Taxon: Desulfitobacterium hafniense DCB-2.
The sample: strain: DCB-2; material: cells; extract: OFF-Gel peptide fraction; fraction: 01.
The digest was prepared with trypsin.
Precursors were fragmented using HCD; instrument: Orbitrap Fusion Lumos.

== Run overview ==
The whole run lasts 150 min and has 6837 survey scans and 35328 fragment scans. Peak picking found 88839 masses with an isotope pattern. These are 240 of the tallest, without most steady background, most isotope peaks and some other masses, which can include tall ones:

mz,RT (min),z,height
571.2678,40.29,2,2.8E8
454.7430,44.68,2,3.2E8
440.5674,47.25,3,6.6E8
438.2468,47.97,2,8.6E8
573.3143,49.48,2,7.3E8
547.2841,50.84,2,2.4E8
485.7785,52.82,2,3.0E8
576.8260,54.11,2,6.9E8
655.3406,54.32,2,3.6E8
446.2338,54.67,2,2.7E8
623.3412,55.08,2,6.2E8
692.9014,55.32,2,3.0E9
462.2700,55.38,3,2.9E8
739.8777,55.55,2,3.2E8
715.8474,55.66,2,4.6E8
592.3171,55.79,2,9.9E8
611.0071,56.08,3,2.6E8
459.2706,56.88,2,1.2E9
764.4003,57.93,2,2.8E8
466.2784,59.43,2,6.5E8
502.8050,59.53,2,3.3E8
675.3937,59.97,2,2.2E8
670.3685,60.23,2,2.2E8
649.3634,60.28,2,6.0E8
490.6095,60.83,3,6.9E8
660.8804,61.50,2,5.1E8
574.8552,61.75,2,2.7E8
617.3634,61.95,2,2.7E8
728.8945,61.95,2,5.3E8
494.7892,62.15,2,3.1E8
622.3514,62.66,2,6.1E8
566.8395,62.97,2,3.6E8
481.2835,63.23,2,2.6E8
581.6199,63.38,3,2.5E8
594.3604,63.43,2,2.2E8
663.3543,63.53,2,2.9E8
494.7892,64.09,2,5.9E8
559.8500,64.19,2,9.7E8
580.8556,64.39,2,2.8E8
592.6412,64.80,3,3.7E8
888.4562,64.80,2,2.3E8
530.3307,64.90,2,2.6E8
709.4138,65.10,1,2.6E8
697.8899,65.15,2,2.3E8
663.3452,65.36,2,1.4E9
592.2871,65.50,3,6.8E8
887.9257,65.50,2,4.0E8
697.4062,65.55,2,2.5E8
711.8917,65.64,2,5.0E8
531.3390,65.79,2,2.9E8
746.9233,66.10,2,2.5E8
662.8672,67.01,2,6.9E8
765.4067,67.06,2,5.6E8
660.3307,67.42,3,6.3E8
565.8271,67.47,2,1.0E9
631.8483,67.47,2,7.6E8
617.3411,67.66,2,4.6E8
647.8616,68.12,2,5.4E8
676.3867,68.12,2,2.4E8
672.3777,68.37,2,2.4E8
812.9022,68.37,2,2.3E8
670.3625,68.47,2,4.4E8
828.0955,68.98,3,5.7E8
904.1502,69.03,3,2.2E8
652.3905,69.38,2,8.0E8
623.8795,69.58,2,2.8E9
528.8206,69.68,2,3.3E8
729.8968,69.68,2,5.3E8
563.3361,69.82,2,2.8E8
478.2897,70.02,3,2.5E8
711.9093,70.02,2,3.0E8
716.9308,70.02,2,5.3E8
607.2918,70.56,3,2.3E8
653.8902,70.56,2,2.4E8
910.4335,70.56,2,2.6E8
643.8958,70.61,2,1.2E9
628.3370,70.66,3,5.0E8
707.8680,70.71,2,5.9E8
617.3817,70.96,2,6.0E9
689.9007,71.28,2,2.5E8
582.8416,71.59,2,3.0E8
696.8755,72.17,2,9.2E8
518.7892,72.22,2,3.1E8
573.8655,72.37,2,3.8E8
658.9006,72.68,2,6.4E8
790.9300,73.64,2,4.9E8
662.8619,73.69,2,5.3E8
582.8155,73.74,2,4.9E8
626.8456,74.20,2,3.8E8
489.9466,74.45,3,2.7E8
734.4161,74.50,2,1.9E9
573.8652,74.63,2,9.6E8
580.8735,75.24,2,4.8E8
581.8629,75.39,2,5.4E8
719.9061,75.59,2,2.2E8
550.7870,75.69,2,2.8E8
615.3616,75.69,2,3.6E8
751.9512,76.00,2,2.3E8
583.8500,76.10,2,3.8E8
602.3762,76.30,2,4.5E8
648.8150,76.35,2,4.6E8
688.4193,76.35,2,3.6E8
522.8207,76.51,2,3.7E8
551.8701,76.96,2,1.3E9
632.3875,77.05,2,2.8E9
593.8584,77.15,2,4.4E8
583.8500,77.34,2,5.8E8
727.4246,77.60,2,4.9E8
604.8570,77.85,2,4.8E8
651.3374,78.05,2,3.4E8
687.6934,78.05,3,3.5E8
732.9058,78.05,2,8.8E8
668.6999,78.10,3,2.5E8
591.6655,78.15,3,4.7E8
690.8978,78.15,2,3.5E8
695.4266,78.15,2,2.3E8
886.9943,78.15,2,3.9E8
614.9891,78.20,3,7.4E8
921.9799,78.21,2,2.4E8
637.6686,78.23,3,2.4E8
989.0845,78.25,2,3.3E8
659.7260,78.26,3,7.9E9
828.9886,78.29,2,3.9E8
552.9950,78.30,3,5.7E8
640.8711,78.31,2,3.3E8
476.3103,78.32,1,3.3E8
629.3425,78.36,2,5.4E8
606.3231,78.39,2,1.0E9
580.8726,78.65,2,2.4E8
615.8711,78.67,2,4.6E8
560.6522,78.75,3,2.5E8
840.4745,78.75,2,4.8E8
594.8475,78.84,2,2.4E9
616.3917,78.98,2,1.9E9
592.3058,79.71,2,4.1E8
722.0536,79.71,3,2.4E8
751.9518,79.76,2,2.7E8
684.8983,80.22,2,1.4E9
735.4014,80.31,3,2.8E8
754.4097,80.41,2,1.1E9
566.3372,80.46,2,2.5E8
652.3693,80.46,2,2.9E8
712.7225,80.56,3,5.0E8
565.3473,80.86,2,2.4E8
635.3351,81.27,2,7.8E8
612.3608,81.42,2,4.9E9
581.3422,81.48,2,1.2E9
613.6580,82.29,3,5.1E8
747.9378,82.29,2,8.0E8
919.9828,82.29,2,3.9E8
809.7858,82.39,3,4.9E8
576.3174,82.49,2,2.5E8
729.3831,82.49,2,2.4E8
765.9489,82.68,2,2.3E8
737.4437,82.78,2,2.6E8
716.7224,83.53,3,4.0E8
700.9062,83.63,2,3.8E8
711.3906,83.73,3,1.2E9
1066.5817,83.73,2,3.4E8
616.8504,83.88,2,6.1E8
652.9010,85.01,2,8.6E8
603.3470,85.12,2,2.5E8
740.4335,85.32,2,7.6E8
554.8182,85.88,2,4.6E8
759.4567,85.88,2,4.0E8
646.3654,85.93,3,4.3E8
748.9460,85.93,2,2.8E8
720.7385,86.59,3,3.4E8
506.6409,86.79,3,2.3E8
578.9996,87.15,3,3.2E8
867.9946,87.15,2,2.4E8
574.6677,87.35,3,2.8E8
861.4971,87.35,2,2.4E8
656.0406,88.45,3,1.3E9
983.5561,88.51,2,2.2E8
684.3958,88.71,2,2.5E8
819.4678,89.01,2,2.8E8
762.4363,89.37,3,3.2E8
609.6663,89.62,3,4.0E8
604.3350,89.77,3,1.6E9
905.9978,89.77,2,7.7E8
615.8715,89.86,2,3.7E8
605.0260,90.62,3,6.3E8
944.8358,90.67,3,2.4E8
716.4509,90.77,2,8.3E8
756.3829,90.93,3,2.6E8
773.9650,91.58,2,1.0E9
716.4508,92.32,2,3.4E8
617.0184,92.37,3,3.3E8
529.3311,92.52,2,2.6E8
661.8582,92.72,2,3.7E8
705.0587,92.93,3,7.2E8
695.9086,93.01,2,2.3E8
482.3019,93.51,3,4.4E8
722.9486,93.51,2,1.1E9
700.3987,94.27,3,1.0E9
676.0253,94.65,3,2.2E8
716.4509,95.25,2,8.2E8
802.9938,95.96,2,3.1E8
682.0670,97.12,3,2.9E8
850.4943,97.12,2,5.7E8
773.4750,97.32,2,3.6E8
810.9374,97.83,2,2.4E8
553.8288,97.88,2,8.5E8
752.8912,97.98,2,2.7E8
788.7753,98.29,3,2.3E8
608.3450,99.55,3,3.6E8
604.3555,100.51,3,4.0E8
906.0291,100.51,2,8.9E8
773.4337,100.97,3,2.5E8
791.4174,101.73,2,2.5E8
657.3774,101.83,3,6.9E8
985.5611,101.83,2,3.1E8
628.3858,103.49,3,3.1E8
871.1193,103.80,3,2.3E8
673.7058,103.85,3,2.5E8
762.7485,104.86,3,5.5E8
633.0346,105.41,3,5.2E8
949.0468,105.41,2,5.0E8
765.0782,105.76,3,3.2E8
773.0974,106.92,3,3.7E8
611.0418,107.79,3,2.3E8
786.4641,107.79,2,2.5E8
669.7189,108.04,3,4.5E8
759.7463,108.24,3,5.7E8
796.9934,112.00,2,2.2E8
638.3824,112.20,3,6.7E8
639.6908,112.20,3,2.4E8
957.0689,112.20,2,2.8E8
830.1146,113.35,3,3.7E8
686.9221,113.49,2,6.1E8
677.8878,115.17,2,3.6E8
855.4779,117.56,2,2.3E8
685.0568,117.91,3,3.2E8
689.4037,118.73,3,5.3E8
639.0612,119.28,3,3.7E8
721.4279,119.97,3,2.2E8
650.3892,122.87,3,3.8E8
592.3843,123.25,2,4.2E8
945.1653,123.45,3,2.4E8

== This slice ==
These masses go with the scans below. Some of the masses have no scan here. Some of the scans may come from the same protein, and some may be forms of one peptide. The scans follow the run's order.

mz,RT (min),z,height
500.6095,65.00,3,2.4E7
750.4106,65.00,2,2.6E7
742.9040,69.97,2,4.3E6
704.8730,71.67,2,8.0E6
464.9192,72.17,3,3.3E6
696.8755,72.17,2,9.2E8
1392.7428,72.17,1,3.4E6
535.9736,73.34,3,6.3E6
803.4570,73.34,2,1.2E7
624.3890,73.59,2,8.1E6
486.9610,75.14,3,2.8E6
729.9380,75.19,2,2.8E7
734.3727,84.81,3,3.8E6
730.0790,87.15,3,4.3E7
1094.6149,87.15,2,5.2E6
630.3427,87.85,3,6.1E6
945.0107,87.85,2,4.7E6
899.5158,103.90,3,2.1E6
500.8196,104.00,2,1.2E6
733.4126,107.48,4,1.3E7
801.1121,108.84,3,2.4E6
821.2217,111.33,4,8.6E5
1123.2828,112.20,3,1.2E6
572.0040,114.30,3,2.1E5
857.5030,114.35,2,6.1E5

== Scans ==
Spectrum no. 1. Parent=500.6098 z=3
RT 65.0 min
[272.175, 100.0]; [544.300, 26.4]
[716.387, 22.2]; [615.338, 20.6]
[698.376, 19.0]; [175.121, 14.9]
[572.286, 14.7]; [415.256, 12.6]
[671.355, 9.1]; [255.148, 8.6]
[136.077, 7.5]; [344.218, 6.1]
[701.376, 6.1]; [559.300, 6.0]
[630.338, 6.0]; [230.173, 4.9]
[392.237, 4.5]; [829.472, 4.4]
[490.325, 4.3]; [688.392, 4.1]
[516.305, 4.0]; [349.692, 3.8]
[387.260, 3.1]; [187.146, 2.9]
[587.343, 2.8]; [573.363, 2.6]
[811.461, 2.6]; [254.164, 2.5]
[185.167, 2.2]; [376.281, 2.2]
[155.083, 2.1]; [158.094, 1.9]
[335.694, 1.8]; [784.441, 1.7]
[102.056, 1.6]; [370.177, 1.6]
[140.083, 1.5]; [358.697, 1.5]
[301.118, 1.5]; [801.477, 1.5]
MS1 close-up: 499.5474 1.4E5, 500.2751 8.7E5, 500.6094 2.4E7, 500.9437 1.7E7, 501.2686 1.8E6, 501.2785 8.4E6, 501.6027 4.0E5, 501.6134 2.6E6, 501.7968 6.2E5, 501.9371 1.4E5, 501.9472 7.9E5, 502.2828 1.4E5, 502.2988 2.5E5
First choice: [TMT6plex]-NAEATLVGQDPR [high, 99%]
Source protein: 2-alkenal reductase (Dhaf_4915, B8G0H3)
Fragment matches: 175.12: y1, 272.18: y2, 572.29: y5, 671.36: y6, 784.44: y7, 344.22: b1, 415.26: b2, 544.30: b3, 615.34: b4, 716.39: b5, 829.47: b6, 158.09: y1-NH3, 254.16: y2-H2O, 255.15: y2-NH3, 370.18: y3-NH3, 698.38: b5-H2O, 811.46: b6-H2O, 387.26: a2, 516.31: a3, 587.34: a4, 688.39: a5, 801.48: a6, 301.12: int. GQD, 102.06: imm. E, 230.17: intact tag

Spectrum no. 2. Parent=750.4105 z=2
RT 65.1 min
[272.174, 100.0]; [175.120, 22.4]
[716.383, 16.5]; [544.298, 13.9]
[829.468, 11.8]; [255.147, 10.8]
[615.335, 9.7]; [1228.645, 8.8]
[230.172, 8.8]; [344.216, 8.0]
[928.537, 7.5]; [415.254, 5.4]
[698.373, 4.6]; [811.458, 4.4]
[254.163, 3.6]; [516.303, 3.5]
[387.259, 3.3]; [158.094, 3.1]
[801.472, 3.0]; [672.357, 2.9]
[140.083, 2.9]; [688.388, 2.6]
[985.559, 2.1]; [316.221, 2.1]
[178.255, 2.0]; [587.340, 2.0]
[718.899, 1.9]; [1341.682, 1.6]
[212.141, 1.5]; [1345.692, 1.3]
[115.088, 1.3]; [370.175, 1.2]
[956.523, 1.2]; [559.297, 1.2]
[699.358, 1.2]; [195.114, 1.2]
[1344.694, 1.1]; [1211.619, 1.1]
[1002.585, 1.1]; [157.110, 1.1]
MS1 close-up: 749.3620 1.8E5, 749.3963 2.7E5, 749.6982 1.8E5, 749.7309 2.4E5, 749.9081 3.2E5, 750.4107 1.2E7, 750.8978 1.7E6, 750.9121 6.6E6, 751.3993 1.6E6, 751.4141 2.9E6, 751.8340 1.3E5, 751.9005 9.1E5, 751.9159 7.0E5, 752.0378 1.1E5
The same neutral mass as scan 1, at another charge and at about the same time. Recurring here: scan 1's b1, b2, b3, b4, b5, b6, y1 and y2.
First choice: [TMT6plex]-NAEATLVGQDPR [high, 99%]
Source protein: 2-alkenal reductase (Dhaf_4915, B8G0H3)
Fragment matches: 175.12: y1, 272.17: y2, 956.52: y9, 344.22: b1, 415.25: b2, 544.30: b3, 615.34: b4, 716.38: b5, 829.47: b6, 928.54: b7, 985.56: b8, 1228.65: b10, 157.11: y1-H2O, 158.09: y1-NH3, 254.16: y2-H2O, 255.15: y2-NH3, 370.18: y3-NH3, 698.37: b5-H2O, 699.36: b5-NH3, 811.46: b6-H2O, 1211.62: b10-NH3, 316.22: a1, 387.26: a2, 516.30: a3, 587.34: a4, 688.39: a5, 801.47: a6, 230.17: intact tag

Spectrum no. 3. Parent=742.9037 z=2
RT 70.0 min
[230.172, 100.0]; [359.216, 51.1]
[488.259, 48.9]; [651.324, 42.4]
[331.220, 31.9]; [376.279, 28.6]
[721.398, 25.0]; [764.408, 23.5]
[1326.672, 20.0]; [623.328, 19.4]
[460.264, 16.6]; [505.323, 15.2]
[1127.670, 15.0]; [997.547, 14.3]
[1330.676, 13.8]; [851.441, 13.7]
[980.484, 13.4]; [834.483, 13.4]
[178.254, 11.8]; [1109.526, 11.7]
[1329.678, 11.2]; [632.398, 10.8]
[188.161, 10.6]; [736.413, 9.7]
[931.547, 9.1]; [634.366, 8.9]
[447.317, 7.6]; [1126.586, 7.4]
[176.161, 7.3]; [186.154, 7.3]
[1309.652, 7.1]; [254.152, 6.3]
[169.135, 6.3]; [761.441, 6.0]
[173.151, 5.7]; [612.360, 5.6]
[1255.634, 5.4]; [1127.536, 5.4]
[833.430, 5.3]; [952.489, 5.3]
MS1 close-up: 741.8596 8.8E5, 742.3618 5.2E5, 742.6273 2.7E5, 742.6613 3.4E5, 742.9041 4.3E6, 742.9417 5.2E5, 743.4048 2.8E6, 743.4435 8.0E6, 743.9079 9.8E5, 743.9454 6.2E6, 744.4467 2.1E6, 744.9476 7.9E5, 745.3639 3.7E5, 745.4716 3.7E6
First choice: [TMT6plex]-EEYLSEEK[TMT6plex] [high, 99%]
Source protein: DUF4367 domain-containing protein (Dhaf_3810, B8FRR6)
Fragment matches: 376.28: y1, 505.32: y2, 634.37: y3, 721.40: y4, 834.48: y5, 997.55: y6, 1126.59: y7, 359.22: b1, 488.26: b2, 651.32: b3, 764.41: b4, 851.44: b5, 980.48: b6, 1109.53: b7, 833.43: b5-H2O, 331.22: a1, 460.26: a2, 623.33: a3, 736.41: a4, 952.49: a6, 230.17: intact tag
Probable co-eluting peptide: [TMT6plex]-EPVGLEGQAK[TMT6plex], 2+, precursor 743.44. Ions: 447.32: y2, 612.36: b4, 632.40: y4, 761.44: y5, 931.55: y7, 1127.67: y9

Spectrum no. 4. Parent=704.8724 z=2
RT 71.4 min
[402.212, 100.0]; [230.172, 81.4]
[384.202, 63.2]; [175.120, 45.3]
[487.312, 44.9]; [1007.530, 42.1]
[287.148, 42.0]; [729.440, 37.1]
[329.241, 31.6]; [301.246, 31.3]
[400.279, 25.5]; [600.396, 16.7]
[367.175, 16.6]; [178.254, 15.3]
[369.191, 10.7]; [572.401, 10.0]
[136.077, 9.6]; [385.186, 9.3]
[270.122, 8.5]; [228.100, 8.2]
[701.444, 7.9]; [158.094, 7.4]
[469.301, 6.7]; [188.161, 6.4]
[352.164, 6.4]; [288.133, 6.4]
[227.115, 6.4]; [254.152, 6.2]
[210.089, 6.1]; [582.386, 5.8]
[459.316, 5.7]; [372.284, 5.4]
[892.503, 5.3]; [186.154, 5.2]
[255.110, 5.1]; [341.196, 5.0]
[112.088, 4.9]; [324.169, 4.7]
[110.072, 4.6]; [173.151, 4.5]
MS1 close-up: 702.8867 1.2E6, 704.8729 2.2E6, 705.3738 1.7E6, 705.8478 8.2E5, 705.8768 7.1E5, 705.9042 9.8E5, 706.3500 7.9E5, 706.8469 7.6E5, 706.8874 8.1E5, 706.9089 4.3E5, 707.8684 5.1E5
First choice: [TMT6plex]-VASIEYDP[Oxidation]NR [medium, 65%]
Source protein: Large ribosomal subunit protein uL2 (rplB, B8G1W9), if the peptide is right
Fragment matches: 175.12: y1, 402.21: y3, 329.24: b1, 400.28: b2, 487.31: b3, 600.40: b4, 729.44: b5, 892.50: b6, 1007.53: b7, 158.09: y1-NH3, 384.20: y3-H2O, 385.19: y3-NH3, 469.30: b3-H2O, 582.39: b4-H2O, 301.25: a1, 372.28: a2, 459.32: a3, 572.40: a4, 701.44: a5, 228.10: int. P[Oxidation]N, 112.09: imm. R-NH3, 136.08: imm. Y, 230.17: intact tag

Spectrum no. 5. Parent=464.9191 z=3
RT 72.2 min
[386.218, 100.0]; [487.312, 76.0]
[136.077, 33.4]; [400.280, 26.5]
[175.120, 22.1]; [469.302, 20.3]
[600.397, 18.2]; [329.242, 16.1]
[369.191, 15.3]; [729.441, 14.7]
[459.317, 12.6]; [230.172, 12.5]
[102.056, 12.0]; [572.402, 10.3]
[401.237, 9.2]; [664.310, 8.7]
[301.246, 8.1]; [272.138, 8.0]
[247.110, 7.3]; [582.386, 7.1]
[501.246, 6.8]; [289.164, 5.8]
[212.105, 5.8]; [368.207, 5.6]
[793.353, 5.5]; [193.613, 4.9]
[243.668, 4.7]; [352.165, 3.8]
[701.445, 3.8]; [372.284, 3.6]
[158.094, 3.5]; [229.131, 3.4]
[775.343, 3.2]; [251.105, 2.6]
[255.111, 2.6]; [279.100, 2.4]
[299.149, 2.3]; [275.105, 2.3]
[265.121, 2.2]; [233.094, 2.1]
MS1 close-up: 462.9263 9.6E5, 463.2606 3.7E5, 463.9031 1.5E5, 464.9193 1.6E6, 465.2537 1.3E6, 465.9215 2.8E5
First choice: [TMT6plex]-VASIEYDPNR [high, 99%]
Source protein: Large ribosomal subunit protein uL2 (rplB, B8G1W9)
Fragment matches: 175.12: y1, 289.16: y2, 386.22: y3, 193.61: y3^2+, 501.25: y4, 664.31: y5, 793.35: y6, 329.24: b1, 400.28: b2, 487.31: b3, 600.40: b4, 729.44: b5, 158.09: y1-NH3, 272.14: y2-NH3, 368.21: y3-H2O, 369.19: y3-NH3, 775.34: y6-H2O, 469.30: b3-H2O, 582.39: b4-H2O, 301.25: a1, 372.28: a2, 459.32: a3, 572.40: a4, 701.45: a5, 212.11: int. PN, 251.11: int. YD-CO, 279.10: int. YD, 102.06: imm. E, 136.08: imm. Y, 230.17: intact tag

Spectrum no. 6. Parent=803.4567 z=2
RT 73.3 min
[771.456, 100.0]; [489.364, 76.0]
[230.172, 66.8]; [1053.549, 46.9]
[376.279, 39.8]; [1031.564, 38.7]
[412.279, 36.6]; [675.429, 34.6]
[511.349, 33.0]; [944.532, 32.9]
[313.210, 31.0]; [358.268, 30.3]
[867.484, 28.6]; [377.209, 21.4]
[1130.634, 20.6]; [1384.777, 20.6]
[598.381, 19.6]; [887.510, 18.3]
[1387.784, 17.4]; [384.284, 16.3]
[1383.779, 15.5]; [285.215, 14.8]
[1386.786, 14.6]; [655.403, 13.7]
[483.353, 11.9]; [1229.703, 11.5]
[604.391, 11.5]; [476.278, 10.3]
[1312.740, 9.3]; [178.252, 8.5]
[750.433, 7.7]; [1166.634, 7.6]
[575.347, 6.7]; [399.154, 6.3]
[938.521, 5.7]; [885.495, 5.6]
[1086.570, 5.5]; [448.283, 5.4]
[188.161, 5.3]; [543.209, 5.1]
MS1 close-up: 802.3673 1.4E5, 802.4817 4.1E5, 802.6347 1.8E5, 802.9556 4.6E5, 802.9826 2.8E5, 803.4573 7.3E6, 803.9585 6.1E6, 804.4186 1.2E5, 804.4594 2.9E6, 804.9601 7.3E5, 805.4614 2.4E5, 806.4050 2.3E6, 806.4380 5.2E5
First choice: [TMT6plex]-M[Oxidation]VVSGPDADIK[TMT6plex] [high, 99%]
Source protein: Large ribosomal subunit protein uL2 (rplB, B8G1W9)
Fragment matches: 376.28: y1, 489.36: y2, 604.39: y3, 675.43: y4, 887.51: y6, 944.53: y7, 1031.56: y8, 1130.63: y9, 1229.70: y10, 377.21: b1, 476.28: b2, 575.35: b3, 358.27: y1-H2O, 412.28: b2-CH4SO, 511.35: b3-CH4SO, 598.38: b4-CH4SO, 655.40: b5-CH4SO, 867.48: b7-CH4SO, 938.52: b8-CH4SO, 1053.55: b9-CH4SO, 1166.63: b10-CH4SO, 448.28: a2, 771.46: precursor-CH4SO^2+, 399.15: int. PDAD, 230.17: intact tag

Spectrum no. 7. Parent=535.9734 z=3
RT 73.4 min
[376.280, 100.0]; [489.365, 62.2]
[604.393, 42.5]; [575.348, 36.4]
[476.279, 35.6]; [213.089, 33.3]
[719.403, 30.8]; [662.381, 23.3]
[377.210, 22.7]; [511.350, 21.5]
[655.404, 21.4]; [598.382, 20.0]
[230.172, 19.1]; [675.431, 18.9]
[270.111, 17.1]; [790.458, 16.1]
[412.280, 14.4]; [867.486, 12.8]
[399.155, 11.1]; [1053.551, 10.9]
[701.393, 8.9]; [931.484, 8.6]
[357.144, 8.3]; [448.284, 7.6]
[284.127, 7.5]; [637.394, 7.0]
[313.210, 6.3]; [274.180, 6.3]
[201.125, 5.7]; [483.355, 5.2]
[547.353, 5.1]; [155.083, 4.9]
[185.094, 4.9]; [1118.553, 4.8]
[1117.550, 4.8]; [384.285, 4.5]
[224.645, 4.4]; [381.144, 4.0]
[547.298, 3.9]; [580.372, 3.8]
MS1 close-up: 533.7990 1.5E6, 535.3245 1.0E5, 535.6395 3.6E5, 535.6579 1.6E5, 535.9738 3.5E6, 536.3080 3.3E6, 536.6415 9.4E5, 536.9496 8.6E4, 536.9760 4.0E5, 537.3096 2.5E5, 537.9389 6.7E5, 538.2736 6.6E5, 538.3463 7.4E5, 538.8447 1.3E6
Same neutral mass as scan 6, in a different charge state and at about the same time. Shared peaks include that scan's b1, b2, b3, y1, y2, y3 and y4.
First choice: [TMT6plex]-M[Oxidation]VVSGPDADIK[TMT6plex] [high, 99%]
Source protein: Large ribosomal subunit protein uL2 (rplB, B8G1W9)
Fragment matches: 376.28: y1, 489.37: y2, 604.39: y3, 675.43: y4, 790.46: y5, 377.21: b1, 476.28: b2, 575.35: b3, 662.38: b4, 719.40: b5, 931.48: b7, 1117.55: b9, 412.28: b2-CH4SO, 511.35: b3-CH4SO, 598.38: b4-CH4SO, 655.40: b5-CH4SO, 701.39: b5-H2O, 867.49: b7-CH4SO, 1053.55: b9-CH4SO, 448.28: a2, 547.35: a3, 155.08: int. GP, 185.09: int. PD-CO, 213.09: int. PD, 270.11: int. GPD, 284.13: int. PDA, 357.14: int. SGPD, 399.16: int. PDAD, 230.17: intact tag, 1118.55: b9 M+1

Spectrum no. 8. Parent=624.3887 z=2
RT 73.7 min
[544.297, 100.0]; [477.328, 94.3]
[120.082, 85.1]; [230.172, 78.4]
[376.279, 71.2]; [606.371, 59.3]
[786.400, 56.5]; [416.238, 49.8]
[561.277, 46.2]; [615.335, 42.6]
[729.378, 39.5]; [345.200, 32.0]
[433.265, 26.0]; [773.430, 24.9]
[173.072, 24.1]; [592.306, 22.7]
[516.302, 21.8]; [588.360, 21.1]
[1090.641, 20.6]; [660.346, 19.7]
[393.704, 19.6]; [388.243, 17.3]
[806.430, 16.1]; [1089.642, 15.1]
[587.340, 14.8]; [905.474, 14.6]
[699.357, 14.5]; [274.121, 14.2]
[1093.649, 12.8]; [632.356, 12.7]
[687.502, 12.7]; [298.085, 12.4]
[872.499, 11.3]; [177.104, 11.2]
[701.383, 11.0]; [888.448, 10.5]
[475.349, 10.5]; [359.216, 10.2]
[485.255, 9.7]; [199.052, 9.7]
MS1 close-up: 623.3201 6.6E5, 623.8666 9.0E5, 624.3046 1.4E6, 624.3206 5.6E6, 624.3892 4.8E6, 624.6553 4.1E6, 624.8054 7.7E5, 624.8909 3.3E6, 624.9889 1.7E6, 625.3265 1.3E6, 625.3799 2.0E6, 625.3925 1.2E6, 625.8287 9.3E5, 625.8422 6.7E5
First choice: [TMT6plex]-ESDVLVK[TMT6plex] [high, 99%]
Source protein: DUF4367 domain-containing protein (Dhaf_3810, B8FRR6)
Fragment matches: 376.28: y1, 475.35: y2, 687.50: y4, 359.22: b1, 561.28: b3, 660.35: b4, 773.43: b5, 872.50: b6, 230.17: intact tag

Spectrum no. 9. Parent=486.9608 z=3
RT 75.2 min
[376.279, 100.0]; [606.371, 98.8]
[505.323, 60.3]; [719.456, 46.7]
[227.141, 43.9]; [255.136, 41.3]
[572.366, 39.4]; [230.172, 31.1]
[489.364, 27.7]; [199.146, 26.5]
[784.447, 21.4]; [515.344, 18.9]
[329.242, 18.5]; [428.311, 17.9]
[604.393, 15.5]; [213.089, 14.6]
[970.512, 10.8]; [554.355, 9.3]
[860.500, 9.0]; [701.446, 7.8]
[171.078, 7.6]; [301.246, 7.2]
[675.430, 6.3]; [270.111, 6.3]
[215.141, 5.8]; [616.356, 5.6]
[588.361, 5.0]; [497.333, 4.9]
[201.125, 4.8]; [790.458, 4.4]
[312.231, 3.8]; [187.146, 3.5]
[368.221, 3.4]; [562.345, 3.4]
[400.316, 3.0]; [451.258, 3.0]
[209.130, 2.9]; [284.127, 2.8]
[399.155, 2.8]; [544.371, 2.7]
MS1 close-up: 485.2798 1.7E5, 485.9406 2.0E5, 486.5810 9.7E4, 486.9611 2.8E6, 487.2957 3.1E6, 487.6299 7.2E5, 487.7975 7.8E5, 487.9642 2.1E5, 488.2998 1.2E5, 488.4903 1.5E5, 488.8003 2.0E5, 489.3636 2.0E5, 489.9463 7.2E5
Relative to scan 7, the neutral mass is about 147.04 Da lighter. Recurring here: scan 7's y1, y2, y3, y4 and y5. Moved by the same mass: scan 7's b2 to 329.24 (b1 here), b3 to 428.31 (b2 here), b4 to 515.34 (b3 here), b5 to 572.37 (b4 here), b7 to 784.45 (b6 here).
First choice: [TMT6plex]-VVSGPDADIK[TMT6plex] [high, 99%]
Source protein: Large ribosomal subunit protein uL2 (rplB, B8G1W9)
Fragment matches: 376.28: y1, 489.36: y2, 604.39: y3, 675.43: y4, 790.46: y5, 329.24: b1, 428.31: b2, 515.34: b3, 572.37: b4, 784.45: b6, 970.51: b8, 497.33: b3-H2O, 554.36: b4-H2O, 301.25: a1, 400.32: a2, 544.37: a4, 213.09: int. PD, 270.11: int. GPD, 284.13: int. PDA, 399.16: int. PDAD, 230.17: intact tag

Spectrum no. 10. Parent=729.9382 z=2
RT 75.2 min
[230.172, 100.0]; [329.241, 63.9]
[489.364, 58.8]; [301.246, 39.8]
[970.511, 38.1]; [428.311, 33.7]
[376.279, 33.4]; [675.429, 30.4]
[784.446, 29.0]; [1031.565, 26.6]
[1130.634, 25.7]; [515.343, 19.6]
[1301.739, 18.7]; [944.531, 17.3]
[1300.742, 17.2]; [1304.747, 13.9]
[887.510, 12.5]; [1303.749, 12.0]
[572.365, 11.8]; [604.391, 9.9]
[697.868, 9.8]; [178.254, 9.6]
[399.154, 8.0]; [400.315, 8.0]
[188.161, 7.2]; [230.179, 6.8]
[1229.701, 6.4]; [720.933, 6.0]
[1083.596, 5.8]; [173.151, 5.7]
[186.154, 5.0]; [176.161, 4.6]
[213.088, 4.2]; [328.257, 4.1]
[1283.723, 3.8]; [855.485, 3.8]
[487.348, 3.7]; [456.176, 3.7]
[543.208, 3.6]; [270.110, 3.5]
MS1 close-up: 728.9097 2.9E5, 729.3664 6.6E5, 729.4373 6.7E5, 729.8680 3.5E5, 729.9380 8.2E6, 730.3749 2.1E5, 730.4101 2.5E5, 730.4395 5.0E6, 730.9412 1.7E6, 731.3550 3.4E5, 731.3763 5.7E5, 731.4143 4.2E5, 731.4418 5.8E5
Same neutral mass as scan 9, in a different charge state and at about the same time. Shared peaks include scan 9's b3, b4, b6, b8, y1, y2, y3 and y4.
First choice: [TMT6plex]-VVSGPDADIK[TMT6plex] [high, 99%]
Source protein: Large ribosomal subunit protein uL2 (rplB, B8G1W9)
Fragment matches: 376.28: y1, 489.36: y2, 604.39: y3, 675.43: y4, 887.51: y6, 944.53: y7, 1031.57: y8, 1130.63: y9, 329.24: b1, 428.31: b2, 515.34: b3, 572.37: b4, 784.45: b6, 855.49: b7, 970.51: b8, 1083.60: b9, 301.25: a1, 400.32: a2, 487.35: a3, 720.93: precursor-H2O^2+, 213.09: int. PD, 270.11: int. GPD, 399.15: int. PDAD, 230.17: intact tag

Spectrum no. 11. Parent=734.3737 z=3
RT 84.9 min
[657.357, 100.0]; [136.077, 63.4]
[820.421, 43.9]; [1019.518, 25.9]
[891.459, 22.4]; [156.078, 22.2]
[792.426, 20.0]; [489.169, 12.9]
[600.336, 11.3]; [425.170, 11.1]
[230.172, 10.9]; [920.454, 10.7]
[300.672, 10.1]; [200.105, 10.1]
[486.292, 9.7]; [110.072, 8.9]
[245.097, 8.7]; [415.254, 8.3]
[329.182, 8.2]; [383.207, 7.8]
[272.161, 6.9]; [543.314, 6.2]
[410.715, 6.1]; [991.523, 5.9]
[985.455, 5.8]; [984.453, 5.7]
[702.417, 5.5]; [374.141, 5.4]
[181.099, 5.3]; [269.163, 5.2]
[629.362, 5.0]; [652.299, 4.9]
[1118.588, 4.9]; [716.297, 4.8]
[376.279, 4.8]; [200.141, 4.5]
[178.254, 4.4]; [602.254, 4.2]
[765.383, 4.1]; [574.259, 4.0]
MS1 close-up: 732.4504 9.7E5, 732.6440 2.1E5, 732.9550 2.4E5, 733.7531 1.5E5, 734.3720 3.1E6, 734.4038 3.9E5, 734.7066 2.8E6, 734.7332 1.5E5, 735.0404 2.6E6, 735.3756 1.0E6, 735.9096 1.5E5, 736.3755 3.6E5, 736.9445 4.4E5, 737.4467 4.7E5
First choice: unknown

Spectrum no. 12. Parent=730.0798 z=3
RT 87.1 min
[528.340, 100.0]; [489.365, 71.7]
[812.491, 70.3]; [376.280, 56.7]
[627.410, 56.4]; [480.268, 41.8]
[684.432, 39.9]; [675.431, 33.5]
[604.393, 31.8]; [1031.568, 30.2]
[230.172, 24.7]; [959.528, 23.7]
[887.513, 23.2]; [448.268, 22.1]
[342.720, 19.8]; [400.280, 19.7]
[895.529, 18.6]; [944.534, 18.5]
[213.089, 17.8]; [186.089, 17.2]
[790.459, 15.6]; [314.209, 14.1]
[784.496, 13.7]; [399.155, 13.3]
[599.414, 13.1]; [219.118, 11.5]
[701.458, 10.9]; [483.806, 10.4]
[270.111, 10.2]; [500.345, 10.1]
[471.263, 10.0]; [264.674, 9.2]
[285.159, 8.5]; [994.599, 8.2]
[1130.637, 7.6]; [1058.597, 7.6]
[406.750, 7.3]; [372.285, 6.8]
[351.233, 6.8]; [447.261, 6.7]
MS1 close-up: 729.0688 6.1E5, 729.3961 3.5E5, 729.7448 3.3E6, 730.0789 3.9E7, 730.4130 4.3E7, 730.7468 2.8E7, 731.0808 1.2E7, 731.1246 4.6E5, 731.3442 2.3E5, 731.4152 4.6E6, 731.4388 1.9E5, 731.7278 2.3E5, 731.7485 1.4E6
Compared with scan 6, this peptide measures about 582.32 Da heavier. The peaks in common include that scan's y1, y2, y3, y4, y6, y7, y8 and y9. Shifted by that mass: that scan's b1 to 959.53 (b7 here), b2 to 1058.60 (b8 here).
First choice: [TMT6plex]-GLQVGQM[Oxidation]VVSGPDADIK[TMT6plex] [high, 99%]
Source protein: Large ribosomal subunit protein uL2 (rplB, B8G1W9)
Fragment matches: 376.28: y1, 489.37: y2, 604.39: y3, 675.43: y4, 790.46: y5, 887.51: y6, 944.53: y7, 1031.57: y8, 1130.64: y9, 400.28: b2, 528.34: b3, 627.41: b4, 684.43: b5, 812.49: b6, 959.53: b7, 1058.60: b8, 895.53: b7-CH4SO, 994.60: b8-CH4SO, 372.29: a2, 500.35: a3, 599.41: a4, 784.50: a6, 186.09: int. GQ, 213.09: int. PD, 270.11: int. GPD, 285.16: int. QVG, 399.16: int. PDAD, 230.17: intact tag

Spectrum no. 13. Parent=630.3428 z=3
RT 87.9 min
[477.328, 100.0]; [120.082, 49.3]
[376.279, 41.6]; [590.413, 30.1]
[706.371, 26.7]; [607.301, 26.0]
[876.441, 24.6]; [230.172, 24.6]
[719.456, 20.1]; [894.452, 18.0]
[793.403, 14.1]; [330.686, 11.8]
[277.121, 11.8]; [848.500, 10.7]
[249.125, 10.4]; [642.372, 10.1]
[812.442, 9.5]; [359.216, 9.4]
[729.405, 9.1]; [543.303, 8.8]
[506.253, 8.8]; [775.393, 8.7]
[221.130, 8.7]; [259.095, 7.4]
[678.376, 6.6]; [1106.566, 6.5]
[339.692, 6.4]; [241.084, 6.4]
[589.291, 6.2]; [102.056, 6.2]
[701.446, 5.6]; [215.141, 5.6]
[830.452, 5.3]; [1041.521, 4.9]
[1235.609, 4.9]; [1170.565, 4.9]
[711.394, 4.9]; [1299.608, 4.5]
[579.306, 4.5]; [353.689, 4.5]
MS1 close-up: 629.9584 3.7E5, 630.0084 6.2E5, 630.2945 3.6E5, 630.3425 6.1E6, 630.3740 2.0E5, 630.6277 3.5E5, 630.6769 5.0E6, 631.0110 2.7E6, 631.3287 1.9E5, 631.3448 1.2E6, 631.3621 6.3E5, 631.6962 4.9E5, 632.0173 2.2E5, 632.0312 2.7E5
First choice: [TMT6plex]-Q[Deamidated]M[Oxidation]TVSTFEEITK[TMT6plex] [high, 99%]
Source protein: Large ribosomal subunit protein uL2 (rplB, B8G1W9)
Fragment matches: 376.28: y1, 477.33: y2, 590.41: y3, 719.46: y4, 848.50: y5, 359.22: b1, 506.25: b2, 607.30: b3, 706.37: b4, 793.40: b5, 894.45: b6, 1041.52: b7, 1170.57: b8, 1299.61: b9, 701.45: y4-H2O, 543.30: b3-CH4SO, 589.29: b3-H2O, 642.37: b4-CH4SO, 729.41: b5-CH4SO, 775.39: b5-H2O, 830.45: b6-CH4SO, 876.44: b6-H2O, 1106.57: b8-CH4SO, 1235.61: b9-CH4SO, 579.31: a3, 678.38: a4, 215.14: int. IT, 221.13: int. TF-CO, 241.08: int. EE-H2O, 249.13: int. TF, 259.10: int. EE, 277.12: int. FE, 102.06: imm. E, 120.08: imm. F, 230.17: intact tag

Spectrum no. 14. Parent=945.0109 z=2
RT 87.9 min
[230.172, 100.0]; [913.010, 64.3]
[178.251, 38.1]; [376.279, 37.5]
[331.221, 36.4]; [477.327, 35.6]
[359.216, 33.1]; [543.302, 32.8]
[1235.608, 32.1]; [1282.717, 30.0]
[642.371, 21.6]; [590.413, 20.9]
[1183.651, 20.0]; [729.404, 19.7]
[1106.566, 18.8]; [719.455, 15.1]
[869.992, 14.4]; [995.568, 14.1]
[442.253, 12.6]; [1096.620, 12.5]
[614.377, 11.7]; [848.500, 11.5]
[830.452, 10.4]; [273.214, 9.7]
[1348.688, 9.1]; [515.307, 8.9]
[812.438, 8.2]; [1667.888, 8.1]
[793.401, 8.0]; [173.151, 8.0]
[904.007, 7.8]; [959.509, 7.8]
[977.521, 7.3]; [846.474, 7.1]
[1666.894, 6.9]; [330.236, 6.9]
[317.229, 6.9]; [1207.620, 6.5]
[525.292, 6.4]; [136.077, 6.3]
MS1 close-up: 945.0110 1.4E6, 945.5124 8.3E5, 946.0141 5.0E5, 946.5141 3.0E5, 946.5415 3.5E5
Same neutral mass as scan 13, at another charge and at about the same time. Recurring here: that scan's b1, b5, y1, y2, y3, y4 and y5.
First choice: [TMT6plex]-Q[Deamidated]M[Oxidation]TVSTFEEITK[TMT6plex] [high, 98%]
Source protein: Large ribosomal subunit protein uL2 (rplB, B8G1W9)
Fragment matches: 376.28: y1, 477.33: y2, 590.41: y3, 719.46: y4, 848.50: y5, 995.57: y6, 1096.62: y7, 1183.65: y8, 1282.72: y9, 359.22: b1, 793.40: b5, 442.25: b2-CH4SO, 543.30: b3-CH4SO, 642.37: b4-CH4SO, 729.40: b5-CH4SO, 830.45: b6-CH4SO, 977.52: b7-CH4SO, 1106.57: b8-CH4SO, 1235.61: b9-CH4SO, 1348.69: b10-CH4SO, 331.22: a1, 913.01: precursor-CH4SO^2+, 230.17: intact tag

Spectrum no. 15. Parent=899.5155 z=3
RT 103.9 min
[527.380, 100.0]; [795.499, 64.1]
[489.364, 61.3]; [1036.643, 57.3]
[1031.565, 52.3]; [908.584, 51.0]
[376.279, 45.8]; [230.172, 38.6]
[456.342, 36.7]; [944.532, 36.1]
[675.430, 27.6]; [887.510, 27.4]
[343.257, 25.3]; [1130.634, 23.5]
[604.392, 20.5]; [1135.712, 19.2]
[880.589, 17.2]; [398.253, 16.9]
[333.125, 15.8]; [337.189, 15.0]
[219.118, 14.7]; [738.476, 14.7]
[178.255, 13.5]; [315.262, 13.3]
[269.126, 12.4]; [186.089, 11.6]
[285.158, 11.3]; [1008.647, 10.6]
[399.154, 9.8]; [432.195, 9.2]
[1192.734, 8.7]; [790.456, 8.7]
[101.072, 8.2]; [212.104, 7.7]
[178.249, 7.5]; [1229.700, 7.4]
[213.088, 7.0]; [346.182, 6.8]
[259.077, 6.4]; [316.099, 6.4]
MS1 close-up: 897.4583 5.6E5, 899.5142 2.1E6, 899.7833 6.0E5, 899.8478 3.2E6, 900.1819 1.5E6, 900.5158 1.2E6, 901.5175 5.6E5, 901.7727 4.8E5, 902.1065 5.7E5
Against scan 12, the neutral mass is about 508.31 Da heavier. Recurring here: scan 12's y2, y3, y4, y5, y6, y7, y8 and y9. Shifted by that mass: that scan's b2 to 908.58 (b7 here), b3 to 1036.64 (b8 here), b4 to 1135.71 (b9 here), b5 to 1192.73 (b10 here).
First choice: [TMT6plex]-ILAPNGLQVGQM[Oxidation]VVSGPDADIK[TMT6plex] [high, 99%]
Source protein: Large ribosomal subunit protein uL2 (rplB, B8G1W9)
Fragment matches: 376.28: y1, 489.36: y2, 604.39: y3, 675.43: y4, 790.46: y5, 887.51: y6, 944.53: y7, 1031.57: y8, 1130.63: y9, 1229.70: y10, 343.26: b1, 456.34: b2, 527.38: b3, 738.48: b5, 795.50: b6, 908.58: b7, 1036.64: b8, 1135.71: b9, 1192.73: b10, 315.26: a1, 880.59: a7, 1008.65: a8, 186.09: int. GQ, 212.10: int. PN, 213.09: int. PD, 269.13: int. PNG, 285.16: int. NGL, 333.13: int. GQM[Oxidation], 346.18: int. M[Oxidation]VV, 399.15: int. PDAD, 432.20: int. VGQM[Oxidation], 101.07: imm. Q, 230.17: intact tag

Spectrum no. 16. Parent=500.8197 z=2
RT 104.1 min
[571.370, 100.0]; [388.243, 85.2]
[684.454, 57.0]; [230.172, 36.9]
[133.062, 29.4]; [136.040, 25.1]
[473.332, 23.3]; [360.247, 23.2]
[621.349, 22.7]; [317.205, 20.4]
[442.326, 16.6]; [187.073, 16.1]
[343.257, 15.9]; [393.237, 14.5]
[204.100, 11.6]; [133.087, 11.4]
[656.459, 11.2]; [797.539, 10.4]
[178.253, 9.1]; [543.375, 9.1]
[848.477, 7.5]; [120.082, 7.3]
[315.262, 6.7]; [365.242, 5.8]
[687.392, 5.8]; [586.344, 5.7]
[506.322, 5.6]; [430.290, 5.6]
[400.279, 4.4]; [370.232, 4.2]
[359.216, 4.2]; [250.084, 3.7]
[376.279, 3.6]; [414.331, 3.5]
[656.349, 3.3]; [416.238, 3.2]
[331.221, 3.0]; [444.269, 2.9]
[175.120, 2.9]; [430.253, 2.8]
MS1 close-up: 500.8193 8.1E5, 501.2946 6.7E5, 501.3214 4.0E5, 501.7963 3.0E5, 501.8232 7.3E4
First choice: [TMT6plex]-LVEIIAN [high, 99%]
Source protein: 2-alkenal reductase (Dhaf_4915, B8G0H3)
Fragment matches: 133.06: y1, 204.10: y2, 343.26: b1, 442.33: b2, 571.37: b3, 684.45: b4, 797.54: b5, 187.07: y2-NH3, 315.26: a1, 414.33: a2, 543.38: a3, 656.46: a4, 230.17: intact tag

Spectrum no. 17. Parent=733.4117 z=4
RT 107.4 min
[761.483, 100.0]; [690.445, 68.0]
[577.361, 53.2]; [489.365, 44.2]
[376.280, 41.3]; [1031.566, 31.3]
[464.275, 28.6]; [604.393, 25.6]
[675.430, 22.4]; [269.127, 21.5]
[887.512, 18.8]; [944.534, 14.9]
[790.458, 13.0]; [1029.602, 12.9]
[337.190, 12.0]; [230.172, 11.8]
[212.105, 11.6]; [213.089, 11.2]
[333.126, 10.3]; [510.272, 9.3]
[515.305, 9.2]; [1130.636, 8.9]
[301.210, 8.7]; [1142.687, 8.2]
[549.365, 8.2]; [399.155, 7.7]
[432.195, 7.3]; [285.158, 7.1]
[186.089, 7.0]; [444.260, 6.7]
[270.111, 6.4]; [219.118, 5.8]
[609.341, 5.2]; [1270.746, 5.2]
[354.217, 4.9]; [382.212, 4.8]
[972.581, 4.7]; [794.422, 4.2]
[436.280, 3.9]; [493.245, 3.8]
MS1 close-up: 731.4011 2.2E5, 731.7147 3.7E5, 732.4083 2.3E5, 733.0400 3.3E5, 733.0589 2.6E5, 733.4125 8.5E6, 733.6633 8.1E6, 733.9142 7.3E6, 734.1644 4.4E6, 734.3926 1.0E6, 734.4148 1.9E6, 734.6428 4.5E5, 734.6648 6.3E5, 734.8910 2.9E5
Relative to scan 15, the neutral mass is about 234.09 Da heavier. Recurring here: that scan's y2, y3, y4, y5, y6, y7, y8 and y9. Moved by the same mass: that scan's b1 to 577.36 (b3 here), b2 to 690.45 (b4 here), b3 to 761.48 (b5 here), b5 to 972.58 (b7 here), b6 to 1029.60 (b8 here).
First choice: [TMT6plex]-AYILAPNGLQVGQM[Oxidation]VVSGPDADIK[TMT6plex] [high, 99%]
Source protein: Large ribosomal subunit protein uL2 (rplB, B8G1W9)
Fragment matches: 376.28: y1, 489.37: y2, 604.39: y3, 675.43: y4, 790.46: y5, 887.51: y6, 444.26: y6^2+, 944.53: y7, 1031.57: y8, 1130.64: y9, 301.21: b1, 464.28: b2, 577.36: b3, 690.45: b4, 761.48: b5, 972.58: b7, 1029.60: b8, 1142.69: b9, 1270.75: b10, 436.28: a2, 549.37: a3, 186.09: int. GQ, 212.11: int. PN, 213.09: int. PD, 269.13: int. PNG, 270.11: int. GPD, 285.16: int. NGL, 333.13: int. GQM[Oxidation], 382.21: int. PNGL, 399.16: int. PDAD, 432.20: int. VGQM[Oxidation], 510.27: int. PNGLQ, 609.34: int. PNGLQV, 230.17: intact tag

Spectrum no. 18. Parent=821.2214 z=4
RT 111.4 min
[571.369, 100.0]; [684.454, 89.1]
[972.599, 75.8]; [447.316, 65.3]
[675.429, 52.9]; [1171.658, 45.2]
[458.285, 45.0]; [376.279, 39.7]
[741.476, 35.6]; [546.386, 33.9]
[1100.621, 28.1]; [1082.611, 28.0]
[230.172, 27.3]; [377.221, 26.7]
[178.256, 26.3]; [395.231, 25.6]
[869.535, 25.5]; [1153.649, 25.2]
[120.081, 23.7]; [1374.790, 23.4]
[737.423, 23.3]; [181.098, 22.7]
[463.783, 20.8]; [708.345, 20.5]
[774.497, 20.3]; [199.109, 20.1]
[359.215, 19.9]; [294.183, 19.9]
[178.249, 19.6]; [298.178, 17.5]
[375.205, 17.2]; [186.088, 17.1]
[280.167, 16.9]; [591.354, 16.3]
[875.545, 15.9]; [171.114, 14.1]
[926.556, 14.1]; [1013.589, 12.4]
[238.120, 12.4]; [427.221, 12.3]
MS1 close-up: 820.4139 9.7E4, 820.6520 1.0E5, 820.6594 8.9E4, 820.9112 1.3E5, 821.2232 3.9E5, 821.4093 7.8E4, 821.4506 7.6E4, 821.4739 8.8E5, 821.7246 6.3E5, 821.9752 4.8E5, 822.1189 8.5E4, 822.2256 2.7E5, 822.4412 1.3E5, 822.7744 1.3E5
First choice: [TMT6plex]-EVILGQGSSAPPVTITQPTGFPTVEVAK[TMT6plex] [high, 99%]
Source protein: 2-alkenal reductase (Dhaf_4915, B8G0H3)
Fragment matches: 376.28: y1, 447.32: y2, 546.39: y3, 675.43: y4, 774.50: y5, 875.55: y6, 972.60: y7, 1374.79: y11, 359.22: b1, 458.29: b2, 571.37: b3, 684.45: b4, 741.48: b5, 869.54: b6, 926.56: b7, 1013.59: b8, 1100.62: b9, 1171.66: b10, 1082.61: b9-H2O, 1153.65: b10-H2O, 171.11: int. LG, 181.10: int. PT-H2O, 186.09: int. GQ, 199.11: int. PT, 280.17: int. PVT-H2O, 294.18: int. PPV, 298.18: int. PVT, 395.23: int. PPVT, 427.22: int. PTVE, 120.08: imm. F, 230.17: intact tag

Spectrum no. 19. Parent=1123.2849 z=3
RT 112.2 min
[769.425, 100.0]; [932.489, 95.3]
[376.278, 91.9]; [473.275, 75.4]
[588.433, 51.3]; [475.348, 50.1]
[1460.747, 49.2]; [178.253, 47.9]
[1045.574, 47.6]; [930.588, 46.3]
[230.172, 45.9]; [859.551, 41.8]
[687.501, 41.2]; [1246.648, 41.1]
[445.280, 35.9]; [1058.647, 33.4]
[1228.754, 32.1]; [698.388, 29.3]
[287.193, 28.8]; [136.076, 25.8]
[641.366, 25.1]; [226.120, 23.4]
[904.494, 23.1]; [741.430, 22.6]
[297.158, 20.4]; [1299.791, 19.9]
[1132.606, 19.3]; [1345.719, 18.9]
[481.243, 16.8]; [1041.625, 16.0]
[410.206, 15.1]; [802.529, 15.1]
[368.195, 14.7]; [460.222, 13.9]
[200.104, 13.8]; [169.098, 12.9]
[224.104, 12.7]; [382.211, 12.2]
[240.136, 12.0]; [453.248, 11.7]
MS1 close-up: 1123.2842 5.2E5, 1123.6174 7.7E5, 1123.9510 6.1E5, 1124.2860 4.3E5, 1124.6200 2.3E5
First choice: [TMT6plex]-GWPAGAYISNVDPSGPAAQAGIQAGDVLVK[TMT6plex] [high, 99%]
Source protein: 2-alkenal reductase (Dhaf_4915, B8G0H3)
Fragment matches: 376.28: y1, 475.35: y2, 588.43: y3, 687.50: y4, 802.53: y5, 859.55: y6, 930.59: y7, 1058.65: y8, 1228.75: y10, 1299.79: y11, 287.19: b1, 473.28: b2, 641.37: b4, 698.39: b5, 769.43: b6, 932.49: b7, 1045.57: b8, 1132.61: b9, 1246.65: b10, 1345.72: b11, 1460.75: b12, 1041.63: y8-NH3, 741.43: y13-NH3^2+, 445.28: a2, 904.49: a7, 169.10: int. PA, 200.10: int. AQ, 226.12: int. PAG, 240.14: int. PAA, 297.16: int. PAGA, 368.20: int. PAAQ, 410.21: int. PSGPA, 460.22: int. PAGAY, 481.24: int. PSGPAA, 136.08: imm. Y, 230.17: intact tag

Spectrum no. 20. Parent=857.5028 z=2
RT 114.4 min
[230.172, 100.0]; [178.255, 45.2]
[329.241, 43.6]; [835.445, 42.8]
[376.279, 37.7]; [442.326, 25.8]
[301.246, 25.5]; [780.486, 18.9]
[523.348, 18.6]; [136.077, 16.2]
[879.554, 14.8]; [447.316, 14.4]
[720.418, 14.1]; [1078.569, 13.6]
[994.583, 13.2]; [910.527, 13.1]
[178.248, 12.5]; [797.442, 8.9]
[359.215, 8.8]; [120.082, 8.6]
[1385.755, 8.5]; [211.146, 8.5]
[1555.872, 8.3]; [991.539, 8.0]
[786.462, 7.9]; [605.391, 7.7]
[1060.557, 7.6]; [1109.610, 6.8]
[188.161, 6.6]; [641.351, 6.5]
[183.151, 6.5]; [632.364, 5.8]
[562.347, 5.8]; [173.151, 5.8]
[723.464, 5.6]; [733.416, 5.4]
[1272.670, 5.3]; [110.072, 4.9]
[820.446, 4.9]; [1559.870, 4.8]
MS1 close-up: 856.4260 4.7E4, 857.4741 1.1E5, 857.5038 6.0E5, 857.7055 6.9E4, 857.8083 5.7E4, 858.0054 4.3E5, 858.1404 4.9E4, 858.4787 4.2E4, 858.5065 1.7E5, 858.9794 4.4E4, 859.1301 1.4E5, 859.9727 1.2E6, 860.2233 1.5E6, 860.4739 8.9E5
First choice: [TMT6plex]-VLYDDVGSLFK[TMT6plex] [high, 99%]
Source protein: Cardiolipin synthase (Dhaf_1291, B8G229)
Fragment matches: 376.28: y1, 523.35: y2, 723.46: y4, 780.49: y5, 879.55: y6, 994.58: y7, 1109.61: y8, 1272.67: y9, 1385.76: y10, 329.24: b1, 442.33: b2, 605.39: b3, 720.42: b4, 835.45: b5, 991.54: b7, 1078.57: b8, 1060.56: b8-H2O, 301.25: a1, 120.08: imm. F, 136.08: imm. Y, 230.17: intact tag

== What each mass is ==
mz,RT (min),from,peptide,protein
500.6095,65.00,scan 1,[TMT6plex]-NAEATLVGQDPR,2-alkenal reductase (B8G0H3)
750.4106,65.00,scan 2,[TMT6plex]-NAEATLVGQDPR,2-alkenal reductase (B8G0H3)
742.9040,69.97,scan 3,[TMT6plex]-EEYLSEEK[TMT6plex],DUF4367 domain-containing protein (B8FRR6)
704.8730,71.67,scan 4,[TMT6plex]-VASIEYDP[Oxidation]NR (uncertain),"rplB, if the peptide is right"
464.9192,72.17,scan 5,[TMT6plex]-VASIEYDPNR,rplB
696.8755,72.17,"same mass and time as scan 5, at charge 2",[TMT6plex]-VASIEYDPNR,rplB
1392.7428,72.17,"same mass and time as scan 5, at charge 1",[TMT6plex]-VASIEYDPNR,rplB
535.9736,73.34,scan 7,[TMT6plex]-M[Oxidation]VVSGPDADIK[TMT6plex],rplB
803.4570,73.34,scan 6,[TMT6plex]-M[Oxidation]VVSGPDADIK[TMT6plex],rplB
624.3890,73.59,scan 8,[TMT6plex]-ESDVLVK[TMT6plex],DUF4367 domain-containing protein (B8FRR6)
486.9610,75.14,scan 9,[TMT6plex]-VVSGPDADIK[TMT6plex],rplB
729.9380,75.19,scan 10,[TMT6plex]-VVSGPDADIK[TMT6plex],rplB
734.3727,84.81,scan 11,unlabelled,-
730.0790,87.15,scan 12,[TMT6plex]-GLQVGQM[Oxidation]VVSGPDADIK[TMT6plex],rplB
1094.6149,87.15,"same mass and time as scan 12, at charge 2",[TMT6plex]-GLQVGQM[Oxidation]VVSGPDADIK[TMT6plex],rplB
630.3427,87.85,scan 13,[TMT6plex]-Q[Deamidated]M[Oxidation]TVSTFEEITK[TMT6plex],rplB
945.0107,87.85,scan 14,[TMT6plex]-Q[Deamidated]M[Oxidation]TVSTFEEITK[TMT6plex],rplB
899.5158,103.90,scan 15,[TMT6plex]-ILAPNGLQVGQM[Oxidation]VVSGPDADIK[TMT6plex],rplB
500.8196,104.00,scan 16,[TMT6plex]-LVEIIAN,2-alkenal reductase (B8G0H3)
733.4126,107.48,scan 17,[TMT6plex]-AYILAPNGLQVGQM[Oxidation]VVSGPDADIK[TMT6plex],rplB
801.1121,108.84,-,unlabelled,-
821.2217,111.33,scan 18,[TMT6plex]-EVILGQGSSAPPVTITQPTGFPTVEVAK[TMT6plex],2-alkenal reductase (B8G0H3)
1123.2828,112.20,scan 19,[TMT6plex]-GWPAGAYISNVDPSGPAAQAGIQAGDVLVK[TMT6plex],2-alkenal reductase (B8G0H3)
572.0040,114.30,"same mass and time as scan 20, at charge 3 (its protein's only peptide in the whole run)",[TMT6plex]-VLYDDVGSLFK[TMT6plex],Cardiolipin synthase (B8G229) (rests on one peptide)
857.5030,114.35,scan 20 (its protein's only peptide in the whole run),[TMT6plex]-VLYDDVGSLFK[TMT6plex],Cardiolipin synthase (B8G229) (rests on one peptide)

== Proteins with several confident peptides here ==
- Scans 1, 2, 16, 18 and 19: 4 peptides of 2-alkenal reductase (Dhaf_4915, B8G0H3). These scans cover residues 56-83, 147-158, 308-337 and 379-385 of its 385 residues.
- Scans 3 and 8: 2 peptides of DUF4367 domain-containing protein (Dhaf_3810, B8FRR6). These scans cover residues 25-31 and 68-75 of its 289 residues.
- Scans 5, 6, 7, 9, 10, 12, 13, 14, 15 and 17: 7 peptides of Large ribosomal subunit protein uL2 (rplB, B8G1W9). These scans cover residues 15-26, 78-87 and 102-125 of its 276 residues. Scan 4 may belong here too.